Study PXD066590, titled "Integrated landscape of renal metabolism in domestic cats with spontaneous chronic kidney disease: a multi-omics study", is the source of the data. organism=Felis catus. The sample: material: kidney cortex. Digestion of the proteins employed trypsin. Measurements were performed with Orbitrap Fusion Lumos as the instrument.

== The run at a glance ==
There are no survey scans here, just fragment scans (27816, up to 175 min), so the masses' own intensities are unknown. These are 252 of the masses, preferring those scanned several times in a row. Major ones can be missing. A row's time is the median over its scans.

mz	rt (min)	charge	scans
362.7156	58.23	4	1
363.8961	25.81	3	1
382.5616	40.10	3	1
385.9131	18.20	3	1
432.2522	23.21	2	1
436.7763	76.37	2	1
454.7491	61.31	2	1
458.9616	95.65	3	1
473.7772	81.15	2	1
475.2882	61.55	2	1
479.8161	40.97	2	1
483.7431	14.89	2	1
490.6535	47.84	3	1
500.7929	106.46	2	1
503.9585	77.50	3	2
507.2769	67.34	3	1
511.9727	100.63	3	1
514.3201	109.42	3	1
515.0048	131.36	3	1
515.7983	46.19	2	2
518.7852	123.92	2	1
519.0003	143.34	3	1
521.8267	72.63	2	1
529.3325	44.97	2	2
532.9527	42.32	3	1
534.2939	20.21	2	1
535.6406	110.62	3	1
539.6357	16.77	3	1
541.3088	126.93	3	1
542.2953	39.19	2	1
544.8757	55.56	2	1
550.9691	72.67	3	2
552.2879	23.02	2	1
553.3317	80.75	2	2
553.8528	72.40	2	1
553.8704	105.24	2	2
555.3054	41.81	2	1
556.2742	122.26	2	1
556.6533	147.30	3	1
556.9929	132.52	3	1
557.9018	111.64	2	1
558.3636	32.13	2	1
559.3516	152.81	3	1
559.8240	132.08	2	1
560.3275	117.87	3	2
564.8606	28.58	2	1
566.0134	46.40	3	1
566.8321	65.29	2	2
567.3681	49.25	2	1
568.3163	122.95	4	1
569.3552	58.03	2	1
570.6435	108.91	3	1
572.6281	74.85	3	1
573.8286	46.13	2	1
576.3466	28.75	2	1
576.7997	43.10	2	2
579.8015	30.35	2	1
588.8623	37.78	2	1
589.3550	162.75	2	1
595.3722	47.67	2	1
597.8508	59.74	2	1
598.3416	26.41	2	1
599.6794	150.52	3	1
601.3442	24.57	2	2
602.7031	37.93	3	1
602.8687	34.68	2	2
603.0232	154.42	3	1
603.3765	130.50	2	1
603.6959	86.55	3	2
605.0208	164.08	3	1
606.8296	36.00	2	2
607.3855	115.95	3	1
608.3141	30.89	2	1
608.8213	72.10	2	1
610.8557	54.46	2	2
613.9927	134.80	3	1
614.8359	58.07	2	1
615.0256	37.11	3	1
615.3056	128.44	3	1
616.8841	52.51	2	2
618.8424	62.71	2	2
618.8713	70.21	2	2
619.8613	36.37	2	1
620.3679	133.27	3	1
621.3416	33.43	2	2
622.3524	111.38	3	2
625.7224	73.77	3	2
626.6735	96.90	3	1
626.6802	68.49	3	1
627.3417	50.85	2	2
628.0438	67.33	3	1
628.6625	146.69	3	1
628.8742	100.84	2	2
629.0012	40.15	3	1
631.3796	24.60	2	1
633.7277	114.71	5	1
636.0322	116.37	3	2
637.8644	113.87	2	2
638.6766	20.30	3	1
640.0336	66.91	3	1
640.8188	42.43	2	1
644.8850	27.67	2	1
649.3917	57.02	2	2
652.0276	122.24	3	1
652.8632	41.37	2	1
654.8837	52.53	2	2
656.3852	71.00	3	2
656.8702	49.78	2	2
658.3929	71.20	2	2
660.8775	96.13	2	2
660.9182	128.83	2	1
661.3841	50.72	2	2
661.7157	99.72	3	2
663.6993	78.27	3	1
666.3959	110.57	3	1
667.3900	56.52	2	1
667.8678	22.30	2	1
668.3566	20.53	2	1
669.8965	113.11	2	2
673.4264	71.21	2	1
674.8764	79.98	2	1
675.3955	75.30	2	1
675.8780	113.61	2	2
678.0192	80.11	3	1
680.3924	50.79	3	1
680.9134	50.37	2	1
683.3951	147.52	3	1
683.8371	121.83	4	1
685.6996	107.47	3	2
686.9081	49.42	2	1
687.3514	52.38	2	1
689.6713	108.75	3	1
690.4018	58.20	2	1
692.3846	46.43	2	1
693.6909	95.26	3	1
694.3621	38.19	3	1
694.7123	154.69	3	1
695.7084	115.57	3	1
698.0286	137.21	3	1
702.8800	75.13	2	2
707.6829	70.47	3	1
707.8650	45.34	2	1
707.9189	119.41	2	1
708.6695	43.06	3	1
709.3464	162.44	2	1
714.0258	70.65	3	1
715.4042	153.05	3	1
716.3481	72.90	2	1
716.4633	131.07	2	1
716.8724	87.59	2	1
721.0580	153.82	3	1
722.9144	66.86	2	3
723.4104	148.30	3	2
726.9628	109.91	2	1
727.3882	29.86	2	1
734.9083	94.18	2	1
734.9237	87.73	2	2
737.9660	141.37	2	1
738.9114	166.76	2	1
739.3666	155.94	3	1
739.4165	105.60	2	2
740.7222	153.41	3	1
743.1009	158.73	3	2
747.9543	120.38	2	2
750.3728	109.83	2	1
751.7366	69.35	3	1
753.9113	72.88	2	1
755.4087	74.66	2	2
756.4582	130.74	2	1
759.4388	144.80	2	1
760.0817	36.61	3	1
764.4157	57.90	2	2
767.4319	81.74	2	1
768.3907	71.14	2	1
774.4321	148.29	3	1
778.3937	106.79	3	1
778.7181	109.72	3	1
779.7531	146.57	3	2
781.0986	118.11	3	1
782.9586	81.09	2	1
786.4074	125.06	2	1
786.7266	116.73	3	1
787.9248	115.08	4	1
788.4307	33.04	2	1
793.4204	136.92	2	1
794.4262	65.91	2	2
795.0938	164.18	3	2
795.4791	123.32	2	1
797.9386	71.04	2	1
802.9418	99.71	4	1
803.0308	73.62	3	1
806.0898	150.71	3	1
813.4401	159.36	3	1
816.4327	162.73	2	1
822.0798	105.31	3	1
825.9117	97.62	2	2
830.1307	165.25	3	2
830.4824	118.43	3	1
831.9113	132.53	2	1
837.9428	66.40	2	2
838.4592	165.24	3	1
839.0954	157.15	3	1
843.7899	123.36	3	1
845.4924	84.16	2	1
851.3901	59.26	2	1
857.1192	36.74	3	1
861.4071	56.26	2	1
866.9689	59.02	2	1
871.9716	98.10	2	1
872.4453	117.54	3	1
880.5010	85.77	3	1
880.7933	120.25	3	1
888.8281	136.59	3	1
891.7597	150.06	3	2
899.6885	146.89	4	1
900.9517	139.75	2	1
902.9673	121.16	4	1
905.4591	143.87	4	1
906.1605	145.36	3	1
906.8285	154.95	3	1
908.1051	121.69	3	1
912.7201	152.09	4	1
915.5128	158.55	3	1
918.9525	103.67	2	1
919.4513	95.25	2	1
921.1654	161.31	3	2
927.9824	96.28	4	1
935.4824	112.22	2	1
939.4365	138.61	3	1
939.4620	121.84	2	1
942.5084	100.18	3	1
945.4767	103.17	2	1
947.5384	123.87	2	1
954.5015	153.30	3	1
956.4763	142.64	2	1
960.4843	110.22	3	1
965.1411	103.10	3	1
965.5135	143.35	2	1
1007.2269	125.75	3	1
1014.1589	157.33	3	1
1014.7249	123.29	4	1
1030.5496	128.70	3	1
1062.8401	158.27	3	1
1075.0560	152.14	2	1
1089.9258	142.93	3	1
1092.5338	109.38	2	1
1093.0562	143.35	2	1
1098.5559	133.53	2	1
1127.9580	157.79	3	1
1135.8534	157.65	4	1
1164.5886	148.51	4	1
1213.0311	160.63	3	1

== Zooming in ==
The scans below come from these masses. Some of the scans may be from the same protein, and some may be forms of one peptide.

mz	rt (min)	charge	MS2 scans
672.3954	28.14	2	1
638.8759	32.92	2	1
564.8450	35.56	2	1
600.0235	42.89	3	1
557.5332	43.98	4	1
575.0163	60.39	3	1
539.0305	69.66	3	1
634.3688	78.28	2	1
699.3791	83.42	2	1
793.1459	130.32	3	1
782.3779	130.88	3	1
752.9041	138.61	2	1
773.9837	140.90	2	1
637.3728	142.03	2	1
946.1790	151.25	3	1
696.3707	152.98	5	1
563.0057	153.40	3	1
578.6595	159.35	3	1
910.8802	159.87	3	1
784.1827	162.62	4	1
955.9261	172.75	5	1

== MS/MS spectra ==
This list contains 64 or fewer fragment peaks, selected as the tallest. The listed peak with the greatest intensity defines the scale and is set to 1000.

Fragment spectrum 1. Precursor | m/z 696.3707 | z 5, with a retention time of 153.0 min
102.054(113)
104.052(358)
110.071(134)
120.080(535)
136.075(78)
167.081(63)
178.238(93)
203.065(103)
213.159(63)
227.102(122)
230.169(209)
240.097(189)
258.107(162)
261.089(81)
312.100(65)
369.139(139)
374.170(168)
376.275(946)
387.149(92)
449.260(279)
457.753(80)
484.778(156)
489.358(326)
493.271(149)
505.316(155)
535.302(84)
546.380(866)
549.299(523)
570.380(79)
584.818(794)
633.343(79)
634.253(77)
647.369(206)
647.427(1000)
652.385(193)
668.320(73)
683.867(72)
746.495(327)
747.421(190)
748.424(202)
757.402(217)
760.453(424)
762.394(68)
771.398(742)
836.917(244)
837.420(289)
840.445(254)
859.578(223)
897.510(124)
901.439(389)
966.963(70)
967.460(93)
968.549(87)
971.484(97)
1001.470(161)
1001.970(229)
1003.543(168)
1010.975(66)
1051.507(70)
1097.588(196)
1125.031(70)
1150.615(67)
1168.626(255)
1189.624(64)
Interpreted peaks:
mz,ion
376.275,y1
489.358,y2
546.380,y3
647.427,y4
746.495,y5
859.578,y6
647.369,b4
760.453,b5
897.510,b6
449.260,b6²⁺
968.549,b7
484.778,b7²⁺
1097.588,b8
549.299,b8²⁺
1168.626,b9
584.818,b9²⁺
633.343,b10²⁺
771.398,b12²⁺
836.917,b13²⁺
901.439,b14²⁺
966.963,b15²⁺
1150.615,b9-H2O
762.394,b12-H2O²⁺
1001.470,b16-H2O²⁺
1001.970,b16-NH3²⁺
213.159,internal LV
227.102,internal PE
240.097,internal EQ-H2O
258.107,internal EQ
261.089,internal ME
369.139,internal EQE-H2O
374.170,internal PEF
387.149,internal EQE
634.253,internal PEFME
102.054,immonium E
104.052,immonium M
110.071,immonium H
120.080,immonium F
230.169,intact tag
837.420,b13²⁺ isotope
967.460,b15²⁺ isotope
Proposed sequence: [+229.1629]-QFAAIHAEAPEFMEMSVEQEILVTGIK[+229.1629] isolated at M+1 - high, 98%
Protein: ATP synthase subunit beta (ATP5F1B, A0ABI7XJT4)

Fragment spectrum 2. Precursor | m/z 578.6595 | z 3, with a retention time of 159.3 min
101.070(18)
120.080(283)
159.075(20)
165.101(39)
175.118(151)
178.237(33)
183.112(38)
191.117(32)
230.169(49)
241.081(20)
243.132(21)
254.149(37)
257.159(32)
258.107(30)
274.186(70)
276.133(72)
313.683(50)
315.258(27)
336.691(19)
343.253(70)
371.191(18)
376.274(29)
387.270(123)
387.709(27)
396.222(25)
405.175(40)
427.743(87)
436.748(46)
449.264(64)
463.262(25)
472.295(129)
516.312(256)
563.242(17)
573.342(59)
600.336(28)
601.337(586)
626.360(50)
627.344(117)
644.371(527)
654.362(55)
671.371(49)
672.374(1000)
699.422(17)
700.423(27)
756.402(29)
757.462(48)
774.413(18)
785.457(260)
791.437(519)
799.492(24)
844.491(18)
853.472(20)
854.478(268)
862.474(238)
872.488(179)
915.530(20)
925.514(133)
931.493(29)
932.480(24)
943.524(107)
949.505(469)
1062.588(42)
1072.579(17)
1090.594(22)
Interpreted peaks:
mz,ion
175.118,y1
274.186,y2
387.270,y3
516.312,y4
644.371,y5
791.437,y6
396.222,y6²⁺
862.474,y7
949.505,y8
1062.588,y9
343.253,b1
472.295,b2
601.337,b3
672.374,b4
785.457,b5
872.488,b6
943.524,b7
1090.594,b8
257.159,y2-NH3
626.360,y5-H2O
627.344,y5-NH3
313.683,y5-H2O²⁺
774.413,y6-NH3
387.709,y6-NH3²⁺
931.493,y8-H2O
932.480,y8-NH3
654.362,b4-H2O
854.478,b6-H2O
925.514,b7-H2O
1072.579,b8-H2O
315.258,a1
573.342,a3
757.462,a5
844.491,a6
915.530,a7
159.075,internal SA
243.132,internal EL
258.107,internal QE
276.133,internal FQ
371.191,internal QEL
405.175,internal FQE
101.070,immonium Q
120.080,immonium F
230.169,intact tag
Proposed sequence: [+229.1629]-IEEALSAFQELVR - high, 99%
Protein: Aspartate beta-hydroxylase (ASPH, A0ABI7WJA8)

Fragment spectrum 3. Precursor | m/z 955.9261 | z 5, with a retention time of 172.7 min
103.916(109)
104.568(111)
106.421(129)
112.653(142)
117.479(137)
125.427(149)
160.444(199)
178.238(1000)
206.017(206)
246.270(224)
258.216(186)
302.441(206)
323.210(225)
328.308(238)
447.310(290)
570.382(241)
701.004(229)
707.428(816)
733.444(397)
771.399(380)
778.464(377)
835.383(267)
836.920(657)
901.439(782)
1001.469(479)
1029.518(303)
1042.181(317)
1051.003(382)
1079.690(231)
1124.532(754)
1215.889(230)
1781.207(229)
Interpreted peaks:
mz,ion
447.310,y2
707.428,y4
778.464,y5
1079.690,y16²⁺
771.399,b12²⁺
836.920,b13²⁺
901.439,b14²⁺
1124.532,b18²⁺
1001.469,b16-H2O²⁺
1051.003,b17-H2O²⁺
Proposed sequence: [+229.1629]-QFAAIHAEAPEFMEMSVEQEILVTGIK[+229.1629]VVDLLAPYAK[+229.1629] - low, 60%
Protein: ATP synthase subunit beta (ATP5F1B, A0ABI7XJT4), if the peptide is right

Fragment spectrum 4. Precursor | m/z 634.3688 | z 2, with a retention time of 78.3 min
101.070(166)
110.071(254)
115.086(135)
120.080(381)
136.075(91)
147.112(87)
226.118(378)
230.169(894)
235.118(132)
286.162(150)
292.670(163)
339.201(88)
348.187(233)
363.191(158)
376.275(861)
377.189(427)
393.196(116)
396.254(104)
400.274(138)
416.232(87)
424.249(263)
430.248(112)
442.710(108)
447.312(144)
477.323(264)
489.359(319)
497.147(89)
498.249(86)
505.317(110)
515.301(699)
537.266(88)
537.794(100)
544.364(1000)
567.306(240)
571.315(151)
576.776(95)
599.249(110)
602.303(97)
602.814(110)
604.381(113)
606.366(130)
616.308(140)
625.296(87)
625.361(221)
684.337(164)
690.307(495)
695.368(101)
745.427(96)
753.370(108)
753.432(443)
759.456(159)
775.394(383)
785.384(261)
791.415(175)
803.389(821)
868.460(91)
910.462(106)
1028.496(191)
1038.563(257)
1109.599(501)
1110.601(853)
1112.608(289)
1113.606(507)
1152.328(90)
Interpreted peaks:
mz,ion
376.275,y1
477.323,y2
606.366,y3
753.432,y4
868.460,y5
400.274,b2
515.301,b3
791.415,b5
625.361,prec-H2O²⁺
120.080,immonium F
230.169,intact tag
Proposed sequence: [+229.1629]-GLDFETK[+229.1629] - high, 98%
Protein: Cadherin-1 (CDH1, A0ABI7W4I5)

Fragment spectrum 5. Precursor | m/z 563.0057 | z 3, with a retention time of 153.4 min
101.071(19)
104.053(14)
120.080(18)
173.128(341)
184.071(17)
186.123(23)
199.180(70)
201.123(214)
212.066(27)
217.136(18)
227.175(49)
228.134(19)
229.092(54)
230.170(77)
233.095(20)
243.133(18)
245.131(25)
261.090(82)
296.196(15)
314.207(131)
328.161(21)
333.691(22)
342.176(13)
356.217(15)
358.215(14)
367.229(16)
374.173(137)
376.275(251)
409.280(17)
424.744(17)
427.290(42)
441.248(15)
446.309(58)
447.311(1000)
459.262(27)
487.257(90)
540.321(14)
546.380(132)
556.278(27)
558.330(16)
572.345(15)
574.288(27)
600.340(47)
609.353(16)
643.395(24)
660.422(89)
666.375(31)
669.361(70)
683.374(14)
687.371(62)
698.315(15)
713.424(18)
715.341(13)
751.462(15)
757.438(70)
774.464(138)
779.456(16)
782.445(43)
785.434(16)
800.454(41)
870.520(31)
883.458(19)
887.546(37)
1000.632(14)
Interpreted peaks:
mz,ion
376.275,y1
447.311,y2
546.380,y3
660.422,y4
774.464,y5
887.546,y6
1000.632,y7
201.123,b2
314.207,b3
427.290,b4
558.330,b5
687.371,b6
800.454,b7
643.395,y4-NH3
757.438,y5-NH3
870.520,y6-NH3
296.196,b3-H2O
409.280,b4-H2O
540.321,b5-H2O
669.361,b6-H2O
782.445,b7-H2O
173.128,a2
199.180,internal LI-CO
217.136,internal IM-CO
227.175,internal LI
228.134,internal IN
229.092,internal NN
233.095,internal ME-CO
243.133,internal EL
245.131,internal IM
261.090,internal ME
328.161,internal NNV
342.176,internal INN
356.217,internal ELI
358.215,internal LIM
374.173,internal IME
487.257,internal LIME
104.053,immonium M
230.170,intact tag
Proposed sequence: TVLIMELINNVAK[+229.1629] - high, 99%
Protein: ATP synthase subunit beta (ATP5F1B, A0ABI7XJT4)

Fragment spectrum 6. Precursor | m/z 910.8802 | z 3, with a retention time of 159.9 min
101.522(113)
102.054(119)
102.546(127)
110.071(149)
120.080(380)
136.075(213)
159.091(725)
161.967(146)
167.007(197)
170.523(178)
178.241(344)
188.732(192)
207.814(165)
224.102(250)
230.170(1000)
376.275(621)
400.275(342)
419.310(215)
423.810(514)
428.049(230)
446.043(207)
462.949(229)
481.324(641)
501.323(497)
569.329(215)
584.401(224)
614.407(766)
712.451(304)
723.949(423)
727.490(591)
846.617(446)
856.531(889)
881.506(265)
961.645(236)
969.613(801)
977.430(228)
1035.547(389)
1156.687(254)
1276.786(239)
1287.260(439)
Interpreted peaks:
mz,ion
376.275,y1
846.617,y3
423.810,y3²⁺
961.645,y4
481.324,y4²⁺
1276.786,y7
723.949,y9²⁺
881.506,y11²⁺
400.275,b2
501.323,b3
614.407,b4
727.490,b5
856.531,b6
969.613,b7
102.054,immonium E
159.091,immonium W
230.170,intact tag
Proposed sequence: [+229.1629]-GLTLIELWEGLTVDDIK[+229.1629]K[+229.1629] - high, 99%
Protein: Succinyl-CoA:3-ketoacid-coenzyme A transferase (OXCT1, A0ABI7Z214)

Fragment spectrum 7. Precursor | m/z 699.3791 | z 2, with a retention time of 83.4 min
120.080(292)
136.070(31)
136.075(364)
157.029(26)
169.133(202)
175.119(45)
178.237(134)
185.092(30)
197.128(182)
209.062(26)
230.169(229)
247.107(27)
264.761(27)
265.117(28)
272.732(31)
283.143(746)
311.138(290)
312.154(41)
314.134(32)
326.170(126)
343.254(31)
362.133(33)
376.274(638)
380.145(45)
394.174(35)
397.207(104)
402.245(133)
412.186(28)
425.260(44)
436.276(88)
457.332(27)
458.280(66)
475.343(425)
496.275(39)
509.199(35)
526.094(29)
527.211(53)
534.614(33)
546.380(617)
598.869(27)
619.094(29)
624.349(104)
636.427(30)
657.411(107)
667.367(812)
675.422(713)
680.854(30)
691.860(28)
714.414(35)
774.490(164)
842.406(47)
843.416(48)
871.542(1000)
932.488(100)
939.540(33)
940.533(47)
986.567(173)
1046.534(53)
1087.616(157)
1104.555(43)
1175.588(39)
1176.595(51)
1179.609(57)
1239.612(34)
Interpreted peaks:
mz,ion
376.274,y1
475.343,y2
546.380,y3
675.422,y4
774.490,y5
871.542,y6
436.276,y6²⁺
986.567,y7
1087.616,y8
311.138,b2
412.186,b3
527.211,b4
457.332,y2-H2O
657.411,y4-H2O
394.174,b3-H2O
509.199,b4-H2O
283.143,a2
169.133,internal PV-CO
197.128,internal PV
247.107,internal YT-H2O
265.117,internal YT
312.154,internal DPV
314.134,internal TDP
326.170,internal PVE
362.133,internal YTD-H2O
380.145,internal YTD
397.207,internal PVEA
496.275,internal PVEAV
120.080,immonium F
136.075,immonium Y
230.169,intact tag
Proposed sequence: FYTDPVEAVK[+229.1629] - high, 99%
Protein: Succinyl-CoA:3-ketoacid-coenzyme A transferase (OXCT1, A0ABI7Z214)

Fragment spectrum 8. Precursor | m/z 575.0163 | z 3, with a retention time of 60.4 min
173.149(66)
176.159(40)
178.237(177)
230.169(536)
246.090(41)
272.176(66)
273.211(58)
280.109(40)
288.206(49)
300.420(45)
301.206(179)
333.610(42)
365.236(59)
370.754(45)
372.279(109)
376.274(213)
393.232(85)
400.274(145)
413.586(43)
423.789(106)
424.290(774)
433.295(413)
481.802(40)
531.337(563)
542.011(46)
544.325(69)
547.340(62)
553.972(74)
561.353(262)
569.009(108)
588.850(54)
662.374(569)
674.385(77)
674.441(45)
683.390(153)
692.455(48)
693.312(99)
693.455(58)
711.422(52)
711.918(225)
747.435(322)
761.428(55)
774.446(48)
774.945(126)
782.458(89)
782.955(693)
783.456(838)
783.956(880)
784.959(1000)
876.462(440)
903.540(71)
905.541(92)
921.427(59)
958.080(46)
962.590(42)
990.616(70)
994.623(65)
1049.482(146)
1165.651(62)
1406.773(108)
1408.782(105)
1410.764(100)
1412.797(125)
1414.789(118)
Interpreted peaks:
mz,ion
376.274,y1
424.290,y3²⁺
962.590,y4
481.802,y4²⁺
531.337,y5²⁺
588.850,y6²⁺
711.918,y8²⁺
301.206,b1
400.274,b2
547.340,b3
662.374,b4
876.462,b6
674.385,b8²⁺
273.211,a1
372.279,a2
569.009,prec-H2O³⁺
230.169,intact tag
Proposed sequence: [+229.1629]-AVFDVDNK[+229.1629]K[+229.1629] - high, 99%
Protein: Succinyl-CoA:3-ketoacid-coenzyme A transferase (OXCT1, A0ABI7Z214)

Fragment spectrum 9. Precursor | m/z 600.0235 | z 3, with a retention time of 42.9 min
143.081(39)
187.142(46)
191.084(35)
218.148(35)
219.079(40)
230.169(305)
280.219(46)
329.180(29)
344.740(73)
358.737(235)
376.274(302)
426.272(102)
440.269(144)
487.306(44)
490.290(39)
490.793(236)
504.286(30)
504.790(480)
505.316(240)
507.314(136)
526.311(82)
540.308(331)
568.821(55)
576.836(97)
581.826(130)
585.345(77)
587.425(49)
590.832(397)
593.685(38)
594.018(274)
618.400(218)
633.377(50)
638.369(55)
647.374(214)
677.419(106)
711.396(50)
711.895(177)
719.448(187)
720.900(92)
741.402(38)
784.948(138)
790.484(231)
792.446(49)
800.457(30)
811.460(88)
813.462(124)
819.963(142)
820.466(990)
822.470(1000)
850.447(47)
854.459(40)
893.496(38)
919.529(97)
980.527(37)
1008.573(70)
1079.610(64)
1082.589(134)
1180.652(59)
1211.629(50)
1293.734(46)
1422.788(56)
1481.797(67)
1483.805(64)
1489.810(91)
Interpreted peaks:
mz,ion
376.274,y1
505.316,y2
618.400,y3
719.448,y4
1079.610,b7
540.308,b7²⁺
1180.652,b8
590.832,b8²⁺
1293.734,b9
647.374,b9²⁺
1422.788,b10
711.895,b10²⁺
487.306,y2-H2O
581.826,b8-H2O²⁺
638.369,b9-H2O²⁺
594.018,prec-H2O³⁺
230.169,intact tag
Proposed sequence: [+229.1629]-LHNEISRTLEK[+229.1629] - fairly high, 85%
Protein: Intraflagellar transport protein 57 homolog (IFT57, A0ABI7XCG8)

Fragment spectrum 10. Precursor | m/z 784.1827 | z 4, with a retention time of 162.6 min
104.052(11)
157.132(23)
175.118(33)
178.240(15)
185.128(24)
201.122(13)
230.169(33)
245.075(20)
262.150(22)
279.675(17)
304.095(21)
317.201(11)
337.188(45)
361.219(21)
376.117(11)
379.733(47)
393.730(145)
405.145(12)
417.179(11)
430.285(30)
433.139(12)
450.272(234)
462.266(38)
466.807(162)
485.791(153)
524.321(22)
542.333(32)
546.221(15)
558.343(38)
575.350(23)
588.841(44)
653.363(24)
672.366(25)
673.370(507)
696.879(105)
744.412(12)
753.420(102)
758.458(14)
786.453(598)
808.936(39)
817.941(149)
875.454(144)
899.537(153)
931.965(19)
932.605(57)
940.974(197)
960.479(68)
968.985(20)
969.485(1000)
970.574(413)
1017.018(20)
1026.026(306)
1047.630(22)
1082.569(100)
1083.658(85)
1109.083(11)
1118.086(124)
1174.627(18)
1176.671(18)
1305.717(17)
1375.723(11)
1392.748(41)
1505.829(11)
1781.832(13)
Interpreted peaks:
mz,ion
175.118,y1
262.150,y2
361.219,y3
462.266,y4
575.350,y5
932.605,y6
466.807,y6²⁺
1047.630,y7
524.321,y7²⁺
1176.671,y8
588.841,y8²⁺
1305.717,y9
653.363,y9²⁺
1392.748,y10
696.879,y10²⁺
1505.829,y11
753.420,y11²⁺
817.941,y12²⁺
875.454,y13²⁺
940.974,y14²⁺
969.485,y15²⁺
1026.026,y16²⁺
1082.569,y17²⁺
1118.086,y18²⁺
1174.627,y19²⁺
317.201,b1
430.285,b2
558.343,b3
673.370,b4
786.453,b5
899.537,b6
970.574,b7
1083.658,b8
1375.723,y10-NH3
744.412,y11-H2O²⁺
808.936,y12-H2O²⁺
931.965,y14-H2O²⁺
960.479,y15-H2O²⁺
1017.018,y16-H2O²⁺
1109.083,y18-H2O²⁺
758.458,a5
157.132,internal IA-CO
185.128,internal IA
201.122,internal LS
245.075,internal DE
304.095,internal GMD
376.117,internal MDE
417.179,internal LGMD
433.139,internal GMDE
104.052,immonium M
230.169,intact tag
Proposed sequence: [+229.1629]-SLQDIIAILGMDELSEEDK[+229.1629]LTVSR - high, 99%
Protein: ATP synthase subunit beta (ATP5F1B, A0ABI7XJT4)

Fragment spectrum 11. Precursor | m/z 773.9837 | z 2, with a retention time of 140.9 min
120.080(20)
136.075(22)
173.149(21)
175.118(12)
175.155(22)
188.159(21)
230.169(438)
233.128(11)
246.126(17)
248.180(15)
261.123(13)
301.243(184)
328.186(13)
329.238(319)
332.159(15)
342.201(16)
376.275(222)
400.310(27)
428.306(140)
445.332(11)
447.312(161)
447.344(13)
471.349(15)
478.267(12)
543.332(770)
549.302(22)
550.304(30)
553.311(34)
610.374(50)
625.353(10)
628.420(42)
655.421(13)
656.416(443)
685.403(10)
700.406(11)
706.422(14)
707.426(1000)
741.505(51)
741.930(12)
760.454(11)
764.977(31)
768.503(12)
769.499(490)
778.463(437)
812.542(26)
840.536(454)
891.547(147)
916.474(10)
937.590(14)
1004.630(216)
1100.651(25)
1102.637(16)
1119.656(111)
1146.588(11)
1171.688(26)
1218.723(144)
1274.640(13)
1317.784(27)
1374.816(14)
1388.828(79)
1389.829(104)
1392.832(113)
Interpreted peaks:
mz,ion
376.275,y1
447.312,y2
610.374,y3
707.426,y4
778.463,y5
891.547,y6
1004.630,y7
1119.656,y8
1218.723,y9
329.238,b1
428.306,b2
543.332,b3
656.416,b4
769.499,b5
840.536,b6
937.590,b7
1100.651,b8
1171.688,b9
1102.637,y8-NH3
301.243,a1
400.310,a2
628.420,a4
741.505,a5
812.542,a6
764.977,prec-H2O²⁺
233.128,internal PY-CO
261.123,internal PY
328.186,internal VDL
332.159,internal APY
342.201,internal DLL
136.075,immonium Y
230.169,intact tag
Proposed sequence: [+229.1629]-VVDLLAPYAK[+229.1629] - high, 99%
Protein: ATP synthase subunit beta (ATP5F1B, A0ABI7XJT4)

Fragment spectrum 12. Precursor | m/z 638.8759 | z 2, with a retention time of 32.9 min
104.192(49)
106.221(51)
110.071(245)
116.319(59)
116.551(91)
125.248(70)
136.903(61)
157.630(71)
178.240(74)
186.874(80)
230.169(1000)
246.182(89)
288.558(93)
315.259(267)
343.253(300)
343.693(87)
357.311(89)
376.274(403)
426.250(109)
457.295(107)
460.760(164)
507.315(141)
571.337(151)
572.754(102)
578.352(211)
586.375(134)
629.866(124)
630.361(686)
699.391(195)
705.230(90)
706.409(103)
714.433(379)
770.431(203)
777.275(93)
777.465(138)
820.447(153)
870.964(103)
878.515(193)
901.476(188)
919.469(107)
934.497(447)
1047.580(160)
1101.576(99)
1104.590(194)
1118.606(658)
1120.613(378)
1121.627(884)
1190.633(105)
Interpreted peaks:
mz,ion
376.274,y1
507.315,y2
578.352,y3
706.409,y4
820.447,y5
934.497,y6
343.253,b1
457.295,b2
571.337,b3
699.391,b4
770.431,b5
901.476,b6
315.259,a1
629.866,prec-H2O²⁺
630.361,prec-NH3²⁺
230.169,intact tag
Proposed sequence: [+229.1629]-LNNQAMK[+229.1629] - high, 99%
Protein: Optineurin (OPTN, A0ABI7XJT6)
Likely co-fragmented peptide: [+229.1629]-ITAAQHSVTGSAVSK[+229.1629], charge 3, m/z 639.04; its peaks: b4 586.375, b5 714.433, y6 777.465, y7 878.515

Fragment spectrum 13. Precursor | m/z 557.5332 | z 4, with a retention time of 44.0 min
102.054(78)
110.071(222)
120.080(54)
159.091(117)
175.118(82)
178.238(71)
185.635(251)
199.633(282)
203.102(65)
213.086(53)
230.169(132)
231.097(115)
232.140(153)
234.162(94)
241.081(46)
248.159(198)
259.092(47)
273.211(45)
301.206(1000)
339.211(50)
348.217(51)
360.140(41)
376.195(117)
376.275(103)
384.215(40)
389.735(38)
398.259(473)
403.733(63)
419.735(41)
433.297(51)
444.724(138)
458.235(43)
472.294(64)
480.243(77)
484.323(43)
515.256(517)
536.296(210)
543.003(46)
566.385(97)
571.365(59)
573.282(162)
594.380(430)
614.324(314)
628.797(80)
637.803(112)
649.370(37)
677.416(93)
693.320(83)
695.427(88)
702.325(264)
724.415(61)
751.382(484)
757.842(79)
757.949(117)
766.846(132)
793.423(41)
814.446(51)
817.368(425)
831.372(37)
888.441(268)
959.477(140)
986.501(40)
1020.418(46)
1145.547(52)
Interpreted peaks:
mz,ion
175.118,y1
232.140,y2
458.235,y4
515.256,y5
614.324,y6
751.382,y7
376.195,y7²⁺
888.441,y8
444.724,y8²⁺
959.477,y9
480.243,y9²⁺
1145.547,y10
573.282,y10²⁺
637.803,y11²⁺
702.325,y12²⁺
766.846,y13²⁺
817.368,y14²⁺
301.206,b1
398.259,b2
594.380,b4
695.427,b5
628.797,y11-H2O²⁺
693.320,y12-H2O²⁺
757.842,y13-H2O²⁺
677.416,b5-H2O
273.211,a1
566.385,a4
203.102,internal TE-CO
213.086,internal TE-H2O
231.097,internal TE
241.081,internal EE-H2O
259.092,internal EE
360.140,internal TEE
102.054,immonium E
110.071,immonium H
159.091,immonium W
230.169,intact tag
Proposed sequence: [+229.1629]-APPVTEEEWAHHVGPEGR - high, 99%
Protein: Rab-GAP TBC domain-containing protein (TBC1D17, A0ABI7Z545)

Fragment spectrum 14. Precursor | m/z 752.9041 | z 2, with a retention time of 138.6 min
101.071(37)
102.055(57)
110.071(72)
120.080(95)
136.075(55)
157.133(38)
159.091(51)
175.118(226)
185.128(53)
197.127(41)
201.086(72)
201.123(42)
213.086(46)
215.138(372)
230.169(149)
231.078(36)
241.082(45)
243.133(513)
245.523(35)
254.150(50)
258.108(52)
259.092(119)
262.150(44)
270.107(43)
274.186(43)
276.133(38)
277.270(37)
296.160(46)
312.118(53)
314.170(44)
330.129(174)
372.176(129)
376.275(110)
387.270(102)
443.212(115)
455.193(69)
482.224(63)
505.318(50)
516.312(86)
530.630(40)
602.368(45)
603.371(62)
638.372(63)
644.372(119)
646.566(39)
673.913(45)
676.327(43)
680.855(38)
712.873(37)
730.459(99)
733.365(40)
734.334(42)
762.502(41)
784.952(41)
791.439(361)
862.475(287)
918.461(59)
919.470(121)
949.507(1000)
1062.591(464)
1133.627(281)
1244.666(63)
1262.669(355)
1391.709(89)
Relative to scan 2, this peptide measures about 229.16 Da lighter. The peaks in common include scan 2's y2, y3, y4, y5, y6, y7, y8 and y9. Moved by the same mass: that scan's b2 to 243.133, b3 to 372.176, b4 to 443.212.
Interpreted peaks:
mz,ion
175.118,y1
274.186,y2
387.270,y3
516.312,y4
644.372,y5
791.439,y6
862.475,y7
949.507,y8
1062.591,y9
1133.627,y10
1262.669,y11
1391.709,y12
243.133,b2
372.176,b3
443.212,b4
1244.666,y11-H2O
215.138,a2
157.133,internal AL-CO
185.128,internal AL
201.086,internal EA
201.123,internal LS
241.082,internal EE-H2O
258.108,internal QE
259.092,internal EE
276.133,internal FQ
296.160,internal EAL-H2O
312.118,internal EEA-H2O
314.170,internal EAL
330.129,internal EEA
101.071,immonium Q
102.055,immonium E
120.080,immonium F
Proposed sequence: IEEALSAFQELVR - high, 99%
Protein: Aspartate beta-hydroxylase (ASPH, A0ABI7WJA8)

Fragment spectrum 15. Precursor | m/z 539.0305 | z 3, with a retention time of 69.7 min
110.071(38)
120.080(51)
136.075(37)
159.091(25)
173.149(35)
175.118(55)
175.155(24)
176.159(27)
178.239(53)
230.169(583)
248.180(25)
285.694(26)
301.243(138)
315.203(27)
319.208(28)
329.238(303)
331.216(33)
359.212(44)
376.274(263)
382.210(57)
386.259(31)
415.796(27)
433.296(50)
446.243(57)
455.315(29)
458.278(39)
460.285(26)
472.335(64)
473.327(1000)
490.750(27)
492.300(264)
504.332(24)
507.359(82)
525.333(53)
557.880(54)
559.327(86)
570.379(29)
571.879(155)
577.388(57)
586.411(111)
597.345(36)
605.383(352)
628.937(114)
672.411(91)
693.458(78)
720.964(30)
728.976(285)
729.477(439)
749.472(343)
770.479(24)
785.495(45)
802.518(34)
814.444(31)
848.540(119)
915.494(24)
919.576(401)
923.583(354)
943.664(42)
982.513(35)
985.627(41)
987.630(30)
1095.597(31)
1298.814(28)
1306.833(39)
Interpreted peaks:
mz,ion
376.274,y1
473.327,y2
415.796,y3²⁺
943.664,y4
472.335,y4²⁺
628.937,y7²⁺
359.212,b1
446.243,b2
559.327,b3
672.411,b4
785.495,b5
571.879,b6²⁺
455.315,y2-H2O
331.216,a1
230.169,intact tag
Proposed sequence: [+229.1629]-ESLILK[+229.1629]PK[+229.1629] - high, 99%
Protein: Cadherin-1 (CDH1, A0ABI7W4I5)

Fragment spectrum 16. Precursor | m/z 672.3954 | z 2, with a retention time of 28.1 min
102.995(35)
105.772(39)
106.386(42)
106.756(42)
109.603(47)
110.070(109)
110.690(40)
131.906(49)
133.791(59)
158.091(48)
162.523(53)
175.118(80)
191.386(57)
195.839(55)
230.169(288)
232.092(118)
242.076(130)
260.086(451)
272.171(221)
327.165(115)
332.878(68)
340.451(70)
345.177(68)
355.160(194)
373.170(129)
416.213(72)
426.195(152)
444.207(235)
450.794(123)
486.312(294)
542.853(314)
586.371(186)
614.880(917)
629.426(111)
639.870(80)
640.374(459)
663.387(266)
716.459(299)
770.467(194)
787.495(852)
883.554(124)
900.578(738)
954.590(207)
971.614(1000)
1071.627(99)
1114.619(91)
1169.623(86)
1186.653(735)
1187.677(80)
Interpreted peaks:
mz,ion
175.118,y1
272.171,y2
629.426,y3
716.459,y4
787.495,y5
900.578,y6
450.794,y6²⁺
971.614,y7
486.312,y7²⁺
542.853,y8²⁺
586.371,y9²⁺
614.880,y10²⁺
260.086,b3
373.170,b4
444.207,b5
158.091,y1-NH3
770.467,y5-NH3
883.554,y6-NH3
954.590,y7-NH3
242.076,b3-H2O
355.160,b4-H2O
426.195,b5-H2O
232.092,a3
345.177,a4
416.213,a5
663.387,prec-H2O²⁺
230.169,intact tag
Proposed sequence: DGSIAIASK[+229.1629]PR - high, 99%
Protein: Succinyl-CoA:3-ketoacid-coenzyme A transferase (OXCT1, A0ABI7Z214)

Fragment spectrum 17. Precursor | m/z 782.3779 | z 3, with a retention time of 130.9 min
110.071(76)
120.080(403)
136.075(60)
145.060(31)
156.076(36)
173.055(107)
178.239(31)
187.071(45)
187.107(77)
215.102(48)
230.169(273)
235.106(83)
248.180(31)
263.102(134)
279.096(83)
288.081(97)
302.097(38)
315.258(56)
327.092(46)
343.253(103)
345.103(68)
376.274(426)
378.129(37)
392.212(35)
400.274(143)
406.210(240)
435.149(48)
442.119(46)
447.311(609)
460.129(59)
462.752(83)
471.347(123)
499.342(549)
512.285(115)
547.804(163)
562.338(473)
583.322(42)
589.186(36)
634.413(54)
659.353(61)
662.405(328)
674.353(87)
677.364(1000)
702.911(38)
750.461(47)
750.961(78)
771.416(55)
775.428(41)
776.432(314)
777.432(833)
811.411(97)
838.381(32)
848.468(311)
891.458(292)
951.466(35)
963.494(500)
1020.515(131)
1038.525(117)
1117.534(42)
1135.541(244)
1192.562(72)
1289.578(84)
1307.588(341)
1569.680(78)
Interpreted peaks:
mz,ion
376.274,y1
447.311,y2
562.338,y3
677.364,y4
776.432,y5
891.458,y6
1038.525,y7
343.253,b1
400.274,b2
499.342,b3
662.405,b4
777.432,b5
848.468,b6
963.494,b7
1020.515,b8
1135.541,b9
1192.562,b10
1307.588,b11
1569.680,b13
659.353,y4-H2O
1117.534,b9-H2O
1289.578,b11-H2O
315.258,a1
471.347,a3
634.413,a4
145.060,internal DG-CO
173.055,internal DG
187.071,internal DA
187.107,internal DV-CO
215.102,internal DV
235.106,internal DF-CO
263.102,internal DF
279.096,internal YD
288.081,internal DGD
302.097,internal DAD
345.103,internal DGDG
378.129,internal DFD
435.149,internal DGDF
120.080,immonium F
136.075,immonium Y
230.169,intact tag
Proposed sequence: [+229.1629]-LGVYDADGDGDFDVDDAK[+229.1629] - high, 99%
Protein: Aspartate beta-hydroxylase (ASPH, A0ABI7WJA8)

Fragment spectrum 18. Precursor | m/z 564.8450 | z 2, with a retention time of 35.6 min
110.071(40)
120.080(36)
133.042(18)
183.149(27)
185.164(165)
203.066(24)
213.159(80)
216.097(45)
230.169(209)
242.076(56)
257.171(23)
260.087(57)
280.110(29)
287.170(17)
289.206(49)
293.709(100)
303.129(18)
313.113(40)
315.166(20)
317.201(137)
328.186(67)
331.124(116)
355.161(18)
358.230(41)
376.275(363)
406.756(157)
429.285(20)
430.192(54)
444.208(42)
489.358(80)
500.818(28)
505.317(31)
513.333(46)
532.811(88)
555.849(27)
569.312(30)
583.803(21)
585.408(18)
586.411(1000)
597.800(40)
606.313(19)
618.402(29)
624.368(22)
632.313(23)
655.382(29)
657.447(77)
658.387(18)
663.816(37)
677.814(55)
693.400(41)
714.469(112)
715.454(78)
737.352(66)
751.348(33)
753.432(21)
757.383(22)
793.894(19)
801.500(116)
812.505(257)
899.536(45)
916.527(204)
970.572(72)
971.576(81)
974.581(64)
Interpreted peaks:
mz,ion
376.275,y1
489.358,y2
586.411,y3
657.447,y4
714.469,y5
801.500,y6
916.527,y7
213.159,b2
328.186,b3
185.164,a2
203.066,internal DS
216.097,internal SGA
242.076,internal DSG-H2O
260.087,internal DSG
331.124,internal DSGA
230.169,intact tag
Proposed sequence: VLDSGAPIK[+229.1629] - high, 99%
Protein: ATP synthase subunit beta (ATP5F1B, A0ABI7XJT4)

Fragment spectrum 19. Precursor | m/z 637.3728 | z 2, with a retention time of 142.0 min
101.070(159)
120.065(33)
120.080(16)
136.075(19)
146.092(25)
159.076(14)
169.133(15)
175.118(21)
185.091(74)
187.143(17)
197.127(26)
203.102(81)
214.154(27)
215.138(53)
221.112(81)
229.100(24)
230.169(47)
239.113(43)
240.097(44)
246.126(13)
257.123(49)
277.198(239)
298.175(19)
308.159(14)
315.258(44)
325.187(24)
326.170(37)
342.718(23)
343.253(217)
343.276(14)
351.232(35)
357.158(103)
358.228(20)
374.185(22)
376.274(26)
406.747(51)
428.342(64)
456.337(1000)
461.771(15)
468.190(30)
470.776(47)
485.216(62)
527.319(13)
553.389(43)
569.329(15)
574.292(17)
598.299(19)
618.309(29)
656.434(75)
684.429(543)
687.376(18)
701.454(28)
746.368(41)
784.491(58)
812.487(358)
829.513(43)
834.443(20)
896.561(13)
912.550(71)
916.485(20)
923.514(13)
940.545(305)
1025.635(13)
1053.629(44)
Interpreted peaks:
mz,ion
120.065,y1
221.112,y2
343.253,b1
456.337,b2
553.389,b3
684.429,b4
812.487,b5
940.545,b6
1053.629,b7
203.102,y2-H2O
923.514,b6-NH3
315.258,a1
428.342,a2
656.434,a4
784.491,a5
912.550,a6
1025.635,a7
187.143,internal IT-CO
197.127,internal IT-H2O
215.138,internal IT
229.100,internal PM
257.123,internal QQ
357.158,internal PMQ
485.216,internal PMQQ
598.299,internal PMQQI
101.070,immonium Q
230.169,intact tag
Proposed sequence: [+229.1629]-LIPMQQITT - high, 99%
Protein: Succinyl-CoA:3-ketoacid-coenzyme A transferase (OXCT1, A0ABI7Z214)
Likely co-fragmented peptide: [+229.1629]-QMEQISQFLQAAER, charge 3, m/z 636.67; its peaks: y1 175.118, y5 574.292, b3 618.309, y6 687.376, b4 746.368, y7 834.443

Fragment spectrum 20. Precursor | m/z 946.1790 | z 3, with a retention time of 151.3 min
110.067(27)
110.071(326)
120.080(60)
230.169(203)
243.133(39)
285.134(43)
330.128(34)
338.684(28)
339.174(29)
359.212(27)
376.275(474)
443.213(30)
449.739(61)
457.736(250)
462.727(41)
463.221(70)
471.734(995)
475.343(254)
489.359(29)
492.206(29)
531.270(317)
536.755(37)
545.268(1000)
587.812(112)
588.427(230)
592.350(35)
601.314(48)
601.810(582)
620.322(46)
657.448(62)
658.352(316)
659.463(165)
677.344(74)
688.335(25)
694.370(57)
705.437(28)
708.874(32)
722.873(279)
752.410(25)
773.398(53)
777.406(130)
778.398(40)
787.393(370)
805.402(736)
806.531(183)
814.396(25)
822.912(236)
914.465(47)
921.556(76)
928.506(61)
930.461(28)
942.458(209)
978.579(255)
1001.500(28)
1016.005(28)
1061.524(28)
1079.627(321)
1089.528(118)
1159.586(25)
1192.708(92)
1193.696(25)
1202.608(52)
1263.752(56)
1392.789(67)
Interpreted peaks:
mz,ion
376.275,y1
475.343,y2
588.427,y3
659.463,y4
806.531,y5
921.556,y6
978.579,y7
1079.627,y8
1192.708,y9
1263.752,y10
1392.789,y11
359.212,b1
620.322,b3
677.344,b4
805.402,b5
942.458,b6
471.734,b6²⁺
1089.528,b7
545.268,b7²⁺
1202.608,b8
601.810,b8²⁺
658.352,b9²⁺
722.873,b10²⁺
787.393,b11²⁺
822.912,b12²⁺
1016.005,b16²⁺
752.410,y12-H2O²⁺
462.727,b6-H2O²⁺
463.221,b6-NH3²⁺
536.755,b7-NH3²⁺
814.396,b12-NH3²⁺
777.406,a5
914.465,a6
243.133,internal LE
285.134,internal HF
330.128,internal EEA
443.213,internal LEEA
110.071,immonium H
120.080,immonium F
230.169,intact tag
Proposed sequence: [+229.1629]-EFNGQHFILEEAITGDFALVK[+229.1629] - high, 99%
Protein: Succinyl-CoA:3-ketoacid-coenzyme A transferase (OXCT1, A0ABI7Z214)

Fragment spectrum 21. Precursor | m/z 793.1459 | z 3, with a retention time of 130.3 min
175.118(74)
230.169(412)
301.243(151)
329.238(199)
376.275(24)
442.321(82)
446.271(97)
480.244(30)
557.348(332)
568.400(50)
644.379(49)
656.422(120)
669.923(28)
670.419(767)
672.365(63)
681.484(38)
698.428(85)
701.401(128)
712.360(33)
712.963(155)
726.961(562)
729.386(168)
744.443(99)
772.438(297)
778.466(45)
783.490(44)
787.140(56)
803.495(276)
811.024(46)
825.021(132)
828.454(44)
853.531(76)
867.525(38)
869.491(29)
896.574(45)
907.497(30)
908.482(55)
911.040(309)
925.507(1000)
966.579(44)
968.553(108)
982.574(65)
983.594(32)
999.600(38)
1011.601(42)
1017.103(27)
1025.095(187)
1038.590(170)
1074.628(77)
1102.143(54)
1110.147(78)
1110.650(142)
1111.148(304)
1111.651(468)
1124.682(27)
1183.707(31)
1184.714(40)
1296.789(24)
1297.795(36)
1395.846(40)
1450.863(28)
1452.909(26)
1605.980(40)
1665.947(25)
Interpreted peaks:
mz,ion
175.118,y1
446.271,y4
672.365,y6
729.386,y7
828.454,y8
925.507,y9
1038.590,y10
1395.846,y11
698.428,y11²⁺
1605.980,y13
803.495,y13²⁺
867.525,y15²⁺
911.040,y16²⁺
968.553,y17²⁺
1025.095,y18²⁺
329.238,b1
442.321,b2
557.348,b3
644.379,b4
701.401,b5
772.438,b6
869.491,b7
982.574,b8
670.419,b9²⁺
1452.909,b10
726.961,b10²⁺
825.021,b12²⁺
853.531,b13²⁺
966.579,b15²⁺
1017.103,b16²⁺
712.360,y7-NH3
907.497,y9-H2O
908.482,y9-NH3
301.243,a1
744.443,a6
787.140,prec-H2O³⁺
480.244,internal PVGPE
568.400,internal PIK[+229.1629]
681.484,internal PIK[+229.1629]I
230.169,intact tag
Proposed sequence: [+229.1629]-VLDSGAPIK[+229.1629]IPVGPETLGR - high, 99%
Protein: ATP synthase subunit beta (ATP5F1B, A0ABI7XJT4)

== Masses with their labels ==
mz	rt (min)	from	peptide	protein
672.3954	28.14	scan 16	DGSIAIASK[+229.1629]PR	OXCT1
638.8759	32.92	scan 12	[+229.1629]-LNNQAMK[+229.1629]	OPTN
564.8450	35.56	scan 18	VLDSGAPIK[+229.1629]	ATP5F1B
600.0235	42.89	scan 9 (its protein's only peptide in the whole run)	[+229.1629]-LHNEISRTLEK[+229.1629]	IFT57 (rests on one peptide)
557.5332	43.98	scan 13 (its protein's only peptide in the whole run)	[+229.1629]-APPVTEEEWAHHVGPEGR	TBC1D17 (rests on one peptide)
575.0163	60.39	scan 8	[+229.1629]-AVFDVDNK[+229.1629]K[+229.1629]	OXCT1
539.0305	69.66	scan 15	[+229.1629]-ESLILK[+229.1629]PK[+229.1629]	CDH1
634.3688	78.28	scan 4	[+229.1629]-GLDFETK[+229.1629]	CDH1
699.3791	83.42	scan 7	FYTDPVEAVK[+229.1629]	OXCT1
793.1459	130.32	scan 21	[+229.1629]-VLDSGAPIK[+229.1629]IPVGPETLGR	ATP5F1B
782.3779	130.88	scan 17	[+229.1629]-LGVYDADGDGDFDVDDAK[+229.1629]	ASPH
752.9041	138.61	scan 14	IEEALSAFQELVR	ASPH
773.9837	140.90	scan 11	[+229.1629]-VVDLLAPYAK[+229.1629]	ATP5F1B
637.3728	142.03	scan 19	[+229.1629]-LIPMQQITT	OXCT1
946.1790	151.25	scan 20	[+229.1629]-EFNGQHFILEEAITGDFALVK[+229.1629]	OXCT1
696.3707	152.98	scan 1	[+229.1629]-QFAAIHAEAPEFMEMSVEQEILVTGIK[+229.1629] isolated at M+1	ATP5F1B
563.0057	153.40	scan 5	TVLIMELINNVAK[+229.1629]	ATP5F1B
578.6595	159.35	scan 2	[+229.1629]-IEEALSAFQELVR	ASPH
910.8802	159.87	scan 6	[+229.1629]-GLTLIELWEGLTVDDIK[+229.1629]K[+229.1629]	OXCT1
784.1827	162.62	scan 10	[+229.1629]-SLQDIIAILGMDELSEEDK[+229.1629]LTVSR	ATP5F1B
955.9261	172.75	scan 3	[+229.1629]-QFAAIHAEAPEFMEMSVEQEILVTGIK[+229.1629]VVDLLAPYAK[+229.1629] (uncertain)	ATP5F1B, if the peptide is right

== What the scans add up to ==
- Scans 1, 5, 10, 11, 18 and 21: 6 peptides of ATP synthase subunit beta (ATP5F1B, A0ABI7XJT4). These scans cover residues 125-143, 162-198, 213-225 and 433-456 of its 528 residues. Scan 3 may belong here too.
- Scans 2, 14 and 17: 2 peptides of Aspartate beta-hydroxylase (ASPH, A0ABI7WJA8). These scans cover residues 115-132 and 377-389 of its 778 residues.
- Scans 4 and 15: 2 peptides of Cadherin-1 (CDH1, A0ABI7W4I5). These scans cover residues 418-424 and 625-632 of its 860 residues.
- Scans 6, 7, 8, 16, 19 and 20: 6 peptides of Succinyl-CoA:3-ketoacid-coenzyme A transferase (OXCT1, A0ABI7Z214). These scans cover residues 42-51, 177-187, 191-211, 474-500 and 512-520 of its 520 residues.